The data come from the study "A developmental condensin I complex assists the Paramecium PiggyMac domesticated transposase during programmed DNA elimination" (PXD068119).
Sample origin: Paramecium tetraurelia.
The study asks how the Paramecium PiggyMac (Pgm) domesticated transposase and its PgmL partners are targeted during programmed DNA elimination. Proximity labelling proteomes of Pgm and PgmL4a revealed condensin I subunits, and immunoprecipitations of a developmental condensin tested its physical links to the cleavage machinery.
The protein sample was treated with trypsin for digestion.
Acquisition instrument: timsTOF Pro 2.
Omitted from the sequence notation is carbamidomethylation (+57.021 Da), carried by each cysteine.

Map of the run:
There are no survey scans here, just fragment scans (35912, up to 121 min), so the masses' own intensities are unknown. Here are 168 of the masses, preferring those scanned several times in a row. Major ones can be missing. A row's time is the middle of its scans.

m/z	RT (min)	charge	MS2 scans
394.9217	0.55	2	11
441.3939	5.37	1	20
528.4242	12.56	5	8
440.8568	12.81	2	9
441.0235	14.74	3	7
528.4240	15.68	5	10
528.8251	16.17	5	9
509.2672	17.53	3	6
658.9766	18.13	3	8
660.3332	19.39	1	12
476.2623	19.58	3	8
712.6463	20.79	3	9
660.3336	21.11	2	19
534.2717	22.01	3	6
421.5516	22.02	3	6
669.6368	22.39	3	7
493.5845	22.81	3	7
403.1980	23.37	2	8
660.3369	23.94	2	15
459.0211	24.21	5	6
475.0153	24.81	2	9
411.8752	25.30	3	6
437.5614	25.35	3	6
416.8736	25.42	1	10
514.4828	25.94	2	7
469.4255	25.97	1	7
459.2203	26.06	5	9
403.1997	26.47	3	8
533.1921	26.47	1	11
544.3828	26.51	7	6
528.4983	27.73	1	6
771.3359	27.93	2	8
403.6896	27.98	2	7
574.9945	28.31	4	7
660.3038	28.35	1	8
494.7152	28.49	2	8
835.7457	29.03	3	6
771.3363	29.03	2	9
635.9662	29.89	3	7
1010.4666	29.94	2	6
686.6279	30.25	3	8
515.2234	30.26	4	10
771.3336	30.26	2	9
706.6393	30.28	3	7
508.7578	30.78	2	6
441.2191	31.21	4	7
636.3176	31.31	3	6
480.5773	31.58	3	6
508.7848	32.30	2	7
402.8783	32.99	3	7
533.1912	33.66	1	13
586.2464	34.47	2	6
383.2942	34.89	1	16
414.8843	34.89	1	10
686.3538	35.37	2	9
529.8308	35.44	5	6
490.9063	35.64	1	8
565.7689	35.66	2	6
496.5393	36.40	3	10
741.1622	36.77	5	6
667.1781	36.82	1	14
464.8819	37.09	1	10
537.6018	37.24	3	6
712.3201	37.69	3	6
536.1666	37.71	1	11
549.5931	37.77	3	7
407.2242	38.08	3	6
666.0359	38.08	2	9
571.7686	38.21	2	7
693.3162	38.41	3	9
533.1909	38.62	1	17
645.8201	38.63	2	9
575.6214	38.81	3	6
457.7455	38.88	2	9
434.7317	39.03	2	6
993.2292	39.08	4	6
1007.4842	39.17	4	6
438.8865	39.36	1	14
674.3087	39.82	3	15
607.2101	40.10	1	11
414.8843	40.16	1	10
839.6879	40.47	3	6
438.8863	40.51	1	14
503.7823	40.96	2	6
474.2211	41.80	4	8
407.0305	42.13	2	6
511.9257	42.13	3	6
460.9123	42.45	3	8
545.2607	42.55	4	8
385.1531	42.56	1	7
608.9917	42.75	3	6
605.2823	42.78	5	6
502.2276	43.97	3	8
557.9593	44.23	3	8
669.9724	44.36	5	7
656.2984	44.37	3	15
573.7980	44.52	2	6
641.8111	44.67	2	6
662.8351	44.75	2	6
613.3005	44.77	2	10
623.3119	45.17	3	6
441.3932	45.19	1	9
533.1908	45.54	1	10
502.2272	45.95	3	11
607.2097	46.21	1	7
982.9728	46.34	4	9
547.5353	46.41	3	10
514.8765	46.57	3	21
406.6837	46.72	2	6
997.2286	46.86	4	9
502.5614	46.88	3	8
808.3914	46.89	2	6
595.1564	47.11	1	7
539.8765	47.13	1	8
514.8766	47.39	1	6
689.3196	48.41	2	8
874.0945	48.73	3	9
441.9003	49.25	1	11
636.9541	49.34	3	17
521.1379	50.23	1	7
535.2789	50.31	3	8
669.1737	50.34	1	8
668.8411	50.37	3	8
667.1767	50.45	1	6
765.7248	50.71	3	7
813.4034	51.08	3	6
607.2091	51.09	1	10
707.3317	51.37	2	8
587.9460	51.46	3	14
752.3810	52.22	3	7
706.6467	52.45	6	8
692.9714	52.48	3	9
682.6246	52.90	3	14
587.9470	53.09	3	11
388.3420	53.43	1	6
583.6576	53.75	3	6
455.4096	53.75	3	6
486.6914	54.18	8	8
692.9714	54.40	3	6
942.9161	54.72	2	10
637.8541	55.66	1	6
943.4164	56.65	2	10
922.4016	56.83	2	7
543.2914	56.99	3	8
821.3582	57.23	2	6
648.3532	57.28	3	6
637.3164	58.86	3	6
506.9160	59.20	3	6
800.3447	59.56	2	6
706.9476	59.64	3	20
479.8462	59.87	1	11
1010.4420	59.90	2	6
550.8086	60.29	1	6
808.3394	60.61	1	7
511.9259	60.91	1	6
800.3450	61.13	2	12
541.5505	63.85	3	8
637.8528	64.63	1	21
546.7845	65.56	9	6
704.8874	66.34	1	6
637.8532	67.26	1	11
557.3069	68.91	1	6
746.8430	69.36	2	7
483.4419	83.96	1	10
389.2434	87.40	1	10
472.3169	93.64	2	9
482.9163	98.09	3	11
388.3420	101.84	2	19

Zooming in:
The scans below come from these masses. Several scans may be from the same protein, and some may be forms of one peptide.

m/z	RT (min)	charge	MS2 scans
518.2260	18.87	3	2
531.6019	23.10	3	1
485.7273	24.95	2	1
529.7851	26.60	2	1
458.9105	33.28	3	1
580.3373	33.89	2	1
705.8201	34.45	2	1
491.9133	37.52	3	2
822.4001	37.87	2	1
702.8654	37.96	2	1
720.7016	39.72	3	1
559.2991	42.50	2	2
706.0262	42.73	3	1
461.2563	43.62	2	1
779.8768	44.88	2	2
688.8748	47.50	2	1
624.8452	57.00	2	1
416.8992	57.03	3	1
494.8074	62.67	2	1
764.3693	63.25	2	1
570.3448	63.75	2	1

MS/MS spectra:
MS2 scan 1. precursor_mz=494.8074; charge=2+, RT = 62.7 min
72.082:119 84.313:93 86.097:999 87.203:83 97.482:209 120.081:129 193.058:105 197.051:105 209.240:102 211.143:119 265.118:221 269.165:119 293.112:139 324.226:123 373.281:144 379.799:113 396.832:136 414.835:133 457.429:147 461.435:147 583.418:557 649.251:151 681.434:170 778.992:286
What each peak is: imm(L/I) 86.097, int. IP 211.143, a2 265.118, b2 293.112, int. IPI 324.226, y3 373.281, y5 583.418
Top candidate: EYIPIILK
P(correct): 45%
Competing matches: EYIPLLLK [45%]
From: RING-type domain-containing protein (GSPATT00013545001, A0D4Y1)

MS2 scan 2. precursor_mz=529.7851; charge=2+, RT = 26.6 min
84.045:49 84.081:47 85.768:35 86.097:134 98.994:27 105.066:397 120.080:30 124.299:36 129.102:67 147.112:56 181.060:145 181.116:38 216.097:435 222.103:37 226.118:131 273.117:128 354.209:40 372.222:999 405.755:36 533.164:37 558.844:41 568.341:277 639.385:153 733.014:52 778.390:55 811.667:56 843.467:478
What each peak is: imm(Q-NH3) 84.045, imm(K-NH3) 84.081, imm(F) 120.080, y1-H2O 129.102, y1 147.112, b2 216.097, int. PQ 226.118, b3 273.117, y3-H2O 354.209, y3 372.222, y5 568.341, y6 639.385, y8 843.467
Top candidate: SQGFAPVPQK
P(correct): 99%
From: a variant or close relative of ZZ-type domain-containing protein (GSPATT00039258001, A0D4L4)

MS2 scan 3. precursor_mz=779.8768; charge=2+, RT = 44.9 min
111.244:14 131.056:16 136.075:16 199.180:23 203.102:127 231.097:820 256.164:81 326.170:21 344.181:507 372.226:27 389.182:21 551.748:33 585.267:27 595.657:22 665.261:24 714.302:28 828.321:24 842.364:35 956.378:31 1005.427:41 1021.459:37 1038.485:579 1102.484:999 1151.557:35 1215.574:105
What each peak is: imm(Y) 136.075, a2 203.102, b2 231.097, b3-H2O 326.170, b3 344.181, int. PYQ 389.182, y8(2+) 551.748, y4 585.267, int. PYQEM[Oxidation] 665.261, y5 714.302, int. PYQEM[Oxidation]Y 828.321, y6 842.364, y7 1005.427, y8-CH4SO 1038.485, y8 1102.484, y9 1215.574
Top candidate: TEIIPYQEM[Oxidation]YQK
P(correct): 99%
From: ZZ-type domain-containing protein (GSPATT00039258001, A0D4L4)

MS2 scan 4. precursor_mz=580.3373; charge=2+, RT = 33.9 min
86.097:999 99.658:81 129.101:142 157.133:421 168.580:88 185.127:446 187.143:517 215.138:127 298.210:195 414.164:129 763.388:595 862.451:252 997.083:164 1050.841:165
What each peak is: imm(L/I) 86.097, y1-H2O 129.101, a2 157.133, b2 185.127, b3 298.210, y9 763.388, y10 862.451
Top candidate: IAIVTGSSAGVGK
P(correct): 90%
From: Uncharacterized protein (GSPATT00014018001, A0D7N4)

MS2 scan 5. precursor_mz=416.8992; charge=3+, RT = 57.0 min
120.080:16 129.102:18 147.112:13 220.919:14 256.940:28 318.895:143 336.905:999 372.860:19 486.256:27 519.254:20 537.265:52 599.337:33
What each peak is: imm(F) 120.080, y1-H2O 129.102, y1 147.112, b4 486.256, y4-H2O 519.254, y4 537.265, b5 599.337
Top candidate: KLEDLIENFK
P(correct): 90%
From: ZZ-type domain-containing protein (GSPATT00039258001, A0D4L4)

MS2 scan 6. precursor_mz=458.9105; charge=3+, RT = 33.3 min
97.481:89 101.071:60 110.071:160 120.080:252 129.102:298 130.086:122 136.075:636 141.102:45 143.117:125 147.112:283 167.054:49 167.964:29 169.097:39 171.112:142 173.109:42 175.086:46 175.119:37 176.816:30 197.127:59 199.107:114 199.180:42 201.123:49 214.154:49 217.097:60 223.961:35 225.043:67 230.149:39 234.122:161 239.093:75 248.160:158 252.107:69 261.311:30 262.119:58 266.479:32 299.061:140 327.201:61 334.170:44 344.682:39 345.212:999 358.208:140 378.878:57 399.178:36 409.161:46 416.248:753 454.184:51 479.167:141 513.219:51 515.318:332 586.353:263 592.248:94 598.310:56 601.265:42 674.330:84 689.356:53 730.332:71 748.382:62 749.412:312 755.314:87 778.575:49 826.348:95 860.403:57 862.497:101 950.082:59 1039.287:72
What each peak is: imm(H) 110.071, imm(F) 120.080, y1-H2O 129.102, y1-NH3 130.086, imm(Y) 136.075, int. AP-CO 141.102, int. AV-CO 143.117, y1 147.112, int. AP 169.097, int. AV 171.112, y3(2+) 173.109, int. PT 199.107, y2-H2O 230.149, a2 234.122, y2 248.160, int. NH 252.107, b2 262.119, y3-H2O 327.201, y3 345.212, int. FNH 399.178, y4 416.248, b4 513.219, y5 515.318, y6 586.353, y7 749.412, b7 860.403, y8 862.497
Top candidate: NFNHLYAVAPTK
P(correct): 99%
From: FAD/NAD(P)-binding domain-containing protein (GSPATT00031271001, A0BR74)

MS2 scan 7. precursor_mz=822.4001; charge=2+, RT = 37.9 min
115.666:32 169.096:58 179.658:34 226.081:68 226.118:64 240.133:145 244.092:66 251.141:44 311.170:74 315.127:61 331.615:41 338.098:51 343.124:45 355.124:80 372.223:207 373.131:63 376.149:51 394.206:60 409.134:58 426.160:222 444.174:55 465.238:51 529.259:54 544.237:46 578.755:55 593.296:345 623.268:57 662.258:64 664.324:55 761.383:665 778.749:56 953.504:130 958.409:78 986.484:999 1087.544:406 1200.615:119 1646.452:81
What each peak is: int. PA 169.096, b2-H2O 226.081, int. PQ 226.118, b2 244.092, int. NEA 315.127, b3-H2O 355.124, b3 373.131, int. PYD 376.149, int. PQPA 394.206, b4-H2O 426.160, b4 444.174, int. PAPYD 544.237, y5 593.296, y6 664.324, y7 761.383, y9 986.484, y10 1087.544, y11 1200.615
Top candidate: ENEALTPQPAPYDAK
P(correct): 99%
From: Isopenicillin N synthase-like Fe(2+) 2OG dioxygenase domain-containing protein (GSPATT00026154001, A0EEU0)

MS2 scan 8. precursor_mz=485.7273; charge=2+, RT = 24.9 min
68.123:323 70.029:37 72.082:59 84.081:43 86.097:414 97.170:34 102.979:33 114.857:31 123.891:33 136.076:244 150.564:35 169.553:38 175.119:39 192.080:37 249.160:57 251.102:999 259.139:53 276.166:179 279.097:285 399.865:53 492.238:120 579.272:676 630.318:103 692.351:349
What each peak is: imm(L/I) 86.097, imm(Y) 136.076, y1 175.119, a2 251.102, y2-NH3 259.139, y2 276.166, b2 279.097, y4 492.238, y5 579.272, y6 692.351
Top candidate: DYLSSETR
P(correct): 99%
From: ZZ-type domain-containing protein (GSPATT00039258001, A0D4L4)

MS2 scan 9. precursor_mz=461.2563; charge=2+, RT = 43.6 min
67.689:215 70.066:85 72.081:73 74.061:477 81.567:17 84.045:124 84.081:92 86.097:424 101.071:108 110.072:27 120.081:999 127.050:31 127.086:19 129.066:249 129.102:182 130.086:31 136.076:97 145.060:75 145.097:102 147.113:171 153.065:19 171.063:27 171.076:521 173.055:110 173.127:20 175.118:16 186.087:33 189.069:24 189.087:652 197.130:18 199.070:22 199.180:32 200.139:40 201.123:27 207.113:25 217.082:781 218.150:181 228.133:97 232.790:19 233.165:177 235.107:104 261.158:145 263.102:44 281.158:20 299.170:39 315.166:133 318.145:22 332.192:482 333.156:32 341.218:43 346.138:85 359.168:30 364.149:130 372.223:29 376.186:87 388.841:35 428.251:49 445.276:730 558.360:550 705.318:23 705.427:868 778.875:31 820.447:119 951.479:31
What each peak is: a1 74.061, imm(K-NH3) 84.081, imm(L/I) 86.097, imm(F) 120.081, y1-H2O 129.102, y1-NH3 130.086, y1 147.113, int. NA 186.087, a2 189.087, b2-H2O 199.070, y2-H2O 200.139, y2-NH3 201.123, b2 217.082, y2 218.150, int. LN 228.133, int. FL-CO 233.165, int. DF-CO 235.107, int. FL 261.158, int. DF 263.102, int. LNA 299.170, y3-NH3 315.166, y3 332.192, int. LLN 341.218, b3-H2O 346.138, b3 364.149, int. DFL 376.186, y4-NH3 428.251, y4 445.276, y5 558.360, y6 705.427, y7 820.447
Top candidate: TDFLLNAK
P(correct): 99%
From: FAD/NAD(P)-binding domain-containing protein (GSPATT00031271001, A0BR74)

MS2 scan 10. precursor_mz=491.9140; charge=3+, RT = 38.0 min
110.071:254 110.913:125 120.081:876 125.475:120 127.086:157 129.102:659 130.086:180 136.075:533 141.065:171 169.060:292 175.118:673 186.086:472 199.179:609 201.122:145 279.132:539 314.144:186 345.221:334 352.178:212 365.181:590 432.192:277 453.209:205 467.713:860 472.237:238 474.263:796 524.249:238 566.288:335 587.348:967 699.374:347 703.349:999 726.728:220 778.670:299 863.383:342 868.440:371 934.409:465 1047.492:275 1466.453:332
What each peak is: imm(H) 110.071, imm(Y) 136.075, b2-NH3 169.060, y1 175.118, b2 186.086, b3 314.144, y5(2+) 352.178, y6(2+) 432.192, y3 453.209, y7(2+) 467.713, y8(2+) 524.249, y4 566.288, y5 703.349, y6 863.383, y7 934.409, y8 1047.492
Top candidate: ANQLLACHLYDR
P(correct): 99%
From: Uncharacterized protein (GSPATT00012342001, A0D1A1)

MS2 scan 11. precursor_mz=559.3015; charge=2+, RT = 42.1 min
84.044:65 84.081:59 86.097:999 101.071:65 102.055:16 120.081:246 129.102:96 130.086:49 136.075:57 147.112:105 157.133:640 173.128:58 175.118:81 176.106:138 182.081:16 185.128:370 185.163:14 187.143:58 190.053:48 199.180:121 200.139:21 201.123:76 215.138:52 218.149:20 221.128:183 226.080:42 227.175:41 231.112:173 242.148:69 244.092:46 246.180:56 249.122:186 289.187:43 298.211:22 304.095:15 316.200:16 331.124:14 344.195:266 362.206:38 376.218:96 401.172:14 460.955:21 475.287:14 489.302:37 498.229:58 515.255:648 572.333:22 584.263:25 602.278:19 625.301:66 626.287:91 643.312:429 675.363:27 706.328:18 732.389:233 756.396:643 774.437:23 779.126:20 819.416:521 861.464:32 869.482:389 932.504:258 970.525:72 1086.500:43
What each peak is: imm(E-H2O) 84.044, imm(L/I) 86.097, imm(Q) 101.071, imm(E) 102.055, imm(F) 120.081, y1 175.118, int. TI-CO 187.143, int. II-CO 199.180, int. TI 215.138, a2 221.128, int. NE-H2O 226.080, int. II 227.175, b2-H2O 231.112, int. IQ 242.148, int. NE 244.092, b2 249.122, b3-H2O 344.195, b3 362.206, y3-NH3 401.172, b4 475.287, y4-NH3 498.229, y4 515.255, y5-H2O 625.301, y5-NH3 626.287, y5 643.312, y6 756.396, y7 869.482, y8 970.525
Top candidate: FTIIQPNER
P(correct): 99%
From: FAD/NAD(P)-binding domain-containing protein (GSPATT00031271001, A0BR74)

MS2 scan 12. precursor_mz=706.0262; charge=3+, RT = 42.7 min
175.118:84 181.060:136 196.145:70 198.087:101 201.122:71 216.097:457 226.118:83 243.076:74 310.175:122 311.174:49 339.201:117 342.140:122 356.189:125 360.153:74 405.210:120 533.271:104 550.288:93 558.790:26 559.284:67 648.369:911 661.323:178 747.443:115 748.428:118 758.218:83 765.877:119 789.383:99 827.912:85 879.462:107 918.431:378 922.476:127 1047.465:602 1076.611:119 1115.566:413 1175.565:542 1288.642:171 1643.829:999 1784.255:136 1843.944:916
What each peak is: y1 175.118, int. SQ-H2O 198.087, int. SI 201.122, int. SQ 216.097, b4-H2O 342.140, int. INQ 356.189, b4 360.153, y3 405.210, y4 533.271, y5 661.323, y12(2+) 765.877, y6 789.383, y7 918.431, y15(2+) 922.476, y8 1047.465, y9 1175.565, y10 1288.642, y13 1643.829, y15 1843.944
Top candidate: GSQSIINQLKEEQQQTER
P(correct): 99%
From: a variant or close relative of ZZ-type domain-containing protein (GSPATT00039258001, A0D4L4)

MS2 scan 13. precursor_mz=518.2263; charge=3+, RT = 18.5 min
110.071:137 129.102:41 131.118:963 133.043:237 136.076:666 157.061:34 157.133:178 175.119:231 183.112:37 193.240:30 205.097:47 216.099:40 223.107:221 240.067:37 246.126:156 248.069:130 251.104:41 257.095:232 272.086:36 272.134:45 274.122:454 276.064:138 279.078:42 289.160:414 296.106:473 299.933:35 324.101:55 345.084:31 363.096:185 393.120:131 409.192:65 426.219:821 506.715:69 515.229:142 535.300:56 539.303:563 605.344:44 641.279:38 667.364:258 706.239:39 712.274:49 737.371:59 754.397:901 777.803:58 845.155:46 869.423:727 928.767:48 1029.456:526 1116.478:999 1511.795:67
What each peak is: imm(H) 110.071, imm(C(cam)) 133.043, imm(Y) 136.076, y1 175.119, y3-NH3(2+) 205.097, int. SQ 216.099, int. YS-CO 223.107, a2 246.126, int. SC 248.069, int. YS 251.104, y2-NH3 272.134, b2 274.122, int. CD 276.064, y2 289.160, int. CY-CO 296.106, int. CY 324.101, int. SCD-H2O 345.084, int. SCD 363.096, a3 409.192, y3 426.219, y8-NH3(2+) 506.715, y8(2+) 515.229, y4 539.303, y5 667.364, y6-NH3 737.371, y6 754.397, y7 869.423, y8 1029.456, y9 1116.478
Top candidate: LCYSCDSQIHNR
P(correct): 99%
From: ZZ-type domain-containing protein (GSPATT00039258001, A0D4L4)

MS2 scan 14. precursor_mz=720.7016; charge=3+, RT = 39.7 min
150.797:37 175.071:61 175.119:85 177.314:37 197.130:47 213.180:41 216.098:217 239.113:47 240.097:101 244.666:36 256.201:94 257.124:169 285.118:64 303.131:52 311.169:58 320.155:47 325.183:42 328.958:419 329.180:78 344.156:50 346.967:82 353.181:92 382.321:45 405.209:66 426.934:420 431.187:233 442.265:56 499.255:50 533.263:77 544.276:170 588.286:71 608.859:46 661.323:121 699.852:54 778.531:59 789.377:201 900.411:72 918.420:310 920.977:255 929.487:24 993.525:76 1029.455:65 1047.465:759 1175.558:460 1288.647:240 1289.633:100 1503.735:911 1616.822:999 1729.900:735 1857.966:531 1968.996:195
What each peak is: b2 175.071, y1 175.119, int. SQ 216.098, int. QQ 257.124, b3-H2O 285.118, b3 303.131, int. ISQ-H2O 311.169, int. ISQ 329.180, int. SQQ 344.156, y3 405.209, b4 431.187, int. QLIS 442.265, y4 533.263, b5 544.276, y9(2+) 588.286, y5 661.323, y11-H2O(2+) 699.852, y6 789.377, y7-H2O 900.411, y7 918.420, y15-NH3(2+) 920.977, y15(2+) 929.487, y16(2+) 993.525, y8-H2O 1029.455, y8 1047.465, y9 1175.558, y10 1288.647, y12 1503.735, y13 1616.822, y14 1729.900, y15 1857.966, y16-NH3 1968.996
Top candidate: SSQQLISQLKEEQQQTER
P(correct): 99%
From: a variant or close relative of ZZ-type domain-containing protein (GSPATT00039258001, A0D4L4)

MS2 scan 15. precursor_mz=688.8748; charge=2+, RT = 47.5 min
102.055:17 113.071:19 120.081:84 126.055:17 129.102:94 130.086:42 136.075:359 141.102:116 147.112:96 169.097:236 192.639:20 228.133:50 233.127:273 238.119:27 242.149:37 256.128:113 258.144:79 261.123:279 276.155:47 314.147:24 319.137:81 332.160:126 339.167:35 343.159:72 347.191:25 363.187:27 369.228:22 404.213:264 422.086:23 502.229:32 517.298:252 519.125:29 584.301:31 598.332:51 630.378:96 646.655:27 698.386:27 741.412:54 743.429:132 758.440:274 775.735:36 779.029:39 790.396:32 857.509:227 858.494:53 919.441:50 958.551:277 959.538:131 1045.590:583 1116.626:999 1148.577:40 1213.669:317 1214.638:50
What each peak is: imm(E) 102.055, y1-H2O 129.102, y1-NH3 130.086, imm(Y) 136.075, int. PA-CO 141.102, y1 147.112, int. PA 169.097, int. VQ 228.133, a2 233.127, int. PAS-H2O 238.119, int. QI 242.149, int. PAS 256.128, y2-H2O 258.144, b2 261.123, y2 276.155, b3-H2O 314.147, b3 332.160, y3 347.191, y4 404.213, b5-H2O 502.229, y5 517.298, int. PASTVQ 584.301, y12-H2O(2+) 598.332, y6 630.378, y7-NH3 741.412, y7 758.440, y8 857.509, y9 958.551, y10 1045.590, y11 1116.626, y12 1213.669
Top candidate: YPASTVQILGAEK
P(correct): 99%
From: Nop domain-containing protein (GSPATT00005327001, A0BPW0)

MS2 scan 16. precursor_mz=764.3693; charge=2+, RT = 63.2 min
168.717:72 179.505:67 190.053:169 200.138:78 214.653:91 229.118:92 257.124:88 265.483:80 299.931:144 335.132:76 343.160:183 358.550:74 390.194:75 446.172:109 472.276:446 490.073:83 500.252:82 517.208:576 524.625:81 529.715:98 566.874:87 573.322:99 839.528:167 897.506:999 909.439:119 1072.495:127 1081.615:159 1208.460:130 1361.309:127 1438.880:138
What each peak is: b2 229.118, b3 343.160, y3 390.194, y4-H2O 500.252, y7 909.439, y8 1072.495
Top candidate: IDNIYDYLQNEK
P(correct): 90%
From: Nop domain-containing protein (GSPATT00005327001, A0BPW0)

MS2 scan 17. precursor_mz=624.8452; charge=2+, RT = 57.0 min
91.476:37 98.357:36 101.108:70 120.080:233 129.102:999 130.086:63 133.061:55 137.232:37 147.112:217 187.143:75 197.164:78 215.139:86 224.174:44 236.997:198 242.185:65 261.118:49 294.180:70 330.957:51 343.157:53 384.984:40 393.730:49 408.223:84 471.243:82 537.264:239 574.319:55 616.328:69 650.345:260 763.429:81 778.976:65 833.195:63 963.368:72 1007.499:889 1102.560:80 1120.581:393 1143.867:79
What each peak is: a1 101.108, imm(F) 120.080, y1-H2O 129.102, y1-NH3 130.086, y1 147.112, b2-H2O 224.174, b2 242.185, y2 294.180, y3 408.223, int. LEDL 471.243, y4 537.264, precursor-NH3(2+) 616.328, y5 650.345, y6 763.429, y8 1007.499, y9 1120.581
Top candidate: KLEDLIENFK
P(correct): 99%
From: ZZ-type domain-containing protein (GSPATT00039258001, A0D4L4)

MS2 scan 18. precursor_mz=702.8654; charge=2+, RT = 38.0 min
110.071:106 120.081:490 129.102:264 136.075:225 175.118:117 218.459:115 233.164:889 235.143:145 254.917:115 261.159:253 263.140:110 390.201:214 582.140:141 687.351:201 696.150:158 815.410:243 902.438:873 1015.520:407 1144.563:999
What each peak is: imm(F) 120.081, y1 175.118, a2 233.164, b2 261.159, b3 390.201, y6 687.351, y7 815.410, y8 902.438, y9 1015.520, y10 1144.563
Top candidate: FIELSQAQNQAR
P(correct): 99%
From: Uncharacterized protein (GSPATT00037033001, A0CBT3)

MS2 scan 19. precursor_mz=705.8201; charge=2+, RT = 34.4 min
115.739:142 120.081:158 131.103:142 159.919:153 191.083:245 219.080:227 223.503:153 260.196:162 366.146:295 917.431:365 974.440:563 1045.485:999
What each peak is: imm(F) 120.081, a2 191.083, b2 219.080, b3 366.146, y7 917.431, y8 974.440, y9 1045.485
Top candidate: M[Oxidation]AFAGLENEQER
P(correct): 90%
From: Chromosome undetermined scaffold_14, whole genome shotgun sequence (GSPATT00005980001, A0C010)

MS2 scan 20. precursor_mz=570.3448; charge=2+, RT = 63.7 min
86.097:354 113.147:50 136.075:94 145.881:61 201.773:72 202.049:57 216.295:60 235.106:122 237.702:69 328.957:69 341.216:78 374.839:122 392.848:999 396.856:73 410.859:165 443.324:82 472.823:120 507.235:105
What each peak is: imm(L/I) 86.097, imm(Y) 136.075, b2 235.106, y3 341.216
Top candidate: YAIQLPLPPK
P(correct): 60%
Competing matches: something else [40%]
From: AAA+ ATPase domain-containing protein (GSPATT00012855001, A0D2T0), if the peptide is right

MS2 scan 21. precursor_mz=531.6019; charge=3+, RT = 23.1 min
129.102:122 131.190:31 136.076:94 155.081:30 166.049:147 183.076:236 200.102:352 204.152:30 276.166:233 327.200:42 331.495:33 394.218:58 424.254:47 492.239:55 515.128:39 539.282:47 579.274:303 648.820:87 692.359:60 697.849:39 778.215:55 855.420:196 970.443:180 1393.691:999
Relative to scan 8, this peptide measures about 622.34 Da heavier. Recurring here: scan 8's y2, y4, y5 and y6.
What each peak is: imm(Y) 136.076, b2-NH3 183.076, b2 200.102, y2 276.166, int. PTK 327.200, int. PPTK 424.254, y4 492.239, int. PPTKD 539.282, y5 579.274, y11(2+) 648.820, y6 692.359, y7 855.420, y8 970.443, y12 1393.691
Top candidate: AQPPTKDYLSSETR
P(correct): 99%
From: ZZ-type domain-containing protein (GSPATT00039258001, A0D4L4)

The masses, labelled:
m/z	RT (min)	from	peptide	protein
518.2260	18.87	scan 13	LCYSCDSQIHNR	ZZ-type domain-containing protein (A0D4L4)
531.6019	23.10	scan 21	AQPPTKDYLSSETR	ZZ-type domain-containing protein (A0D4L4)
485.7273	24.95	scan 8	DYLSSETR	ZZ-type domain-containing protein (A0D4L4)
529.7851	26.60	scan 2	SQGFAPVPQK	a variant or close relative of ZZ-type domain-containing protein (A0D4L4)
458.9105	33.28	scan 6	NFNHLYAVAPTK	FAD/NAD(P)-binding domain-containing protein (A0BR74)
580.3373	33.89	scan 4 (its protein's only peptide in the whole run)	IAIVTGSSAGVGK	Uncharacterized protein (A0D7N4) (rests on one peptide)
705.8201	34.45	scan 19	M[Oxidation]AFAGLENEQER	Chromosome undetermined scaffold_14, whole genome shotgun sequence (A0C010)
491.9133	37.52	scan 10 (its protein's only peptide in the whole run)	ANQLLACHLYDR	Uncharacterized protein (A0D1A1) (rests on one peptide)
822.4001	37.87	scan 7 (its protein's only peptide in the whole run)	ENEALTPQPAPYDAK	Isopenicillin N synthase-like Fe(2+) 2OG dioxygenase domain-containing protein (A0EEU0) (rests on one peptide)
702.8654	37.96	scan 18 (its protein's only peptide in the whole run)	FIELSQAQNQAR	Uncharacterized protein (A0CBT3) (rests on one peptide)
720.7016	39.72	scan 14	SSQQLISQLKEEQQQTER	a variant or close relative of ZZ-type domain-containing protein (A0D4L4)
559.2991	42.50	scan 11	FTIIQPNER	FAD/NAD(P)-binding domain-containing protein (A0BR74)
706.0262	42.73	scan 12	GSQSIINQLKEEQQQTER	a variant or close relative of ZZ-type domain-containing protein (A0D4L4)
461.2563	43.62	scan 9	TDFLLNAK	FAD/NAD(P)-binding domain-containing protein (A0BR74)
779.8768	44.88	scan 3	TEIIPYQEM[Oxidation]YQK	ZZ-type domain-containing protein (A0D4L4)
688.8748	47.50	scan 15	YPASTVQILGAEK	Nop domain-containing protein (A0BPW0)
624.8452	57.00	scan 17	KLEDLIENFK	ZZ-type domain-containing protein (A0D4L4)
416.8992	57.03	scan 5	KLEDLIENFK	ZZ-type domain-containing protein (A0D4L4)
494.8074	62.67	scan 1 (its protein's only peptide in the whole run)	EYIPIILK (I or L uncertain)	RING-type domain-containing protein (A0D4Y1) (rests on one peptide)
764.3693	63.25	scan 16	IDNIYDYLQNEK	Nop domain-containing protein (A0BPW0)
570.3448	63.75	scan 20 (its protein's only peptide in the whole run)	YAIQLPLPPK (uncertain)	AAA+ ATPase domain-containing protein (A0D2T0), if the peptide is right (rests on one peptide)

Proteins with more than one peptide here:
- Scans 2, 3, 5, 8, 12, 13, 14, 17 and 21: 8 peptides of ZZ-type domain-containing protein (GSPATT00039258001, A0D4L4) or of its close relatives.
- Scans 6, 9 and 11: 3 peptides of FAD/NAD(P)-binding domain-containing protein (GSPATT00031271001, A0BR74). These scans cover residues 87-94, 227-235 and 288-299 of its 473 residues.
- Scans 15 and 16: 2 peptides of Nop domain-containing protein (GSPATT00005327001, A0BPW0). These scans cover residues 25-36 and 308-320 of its 455 residues.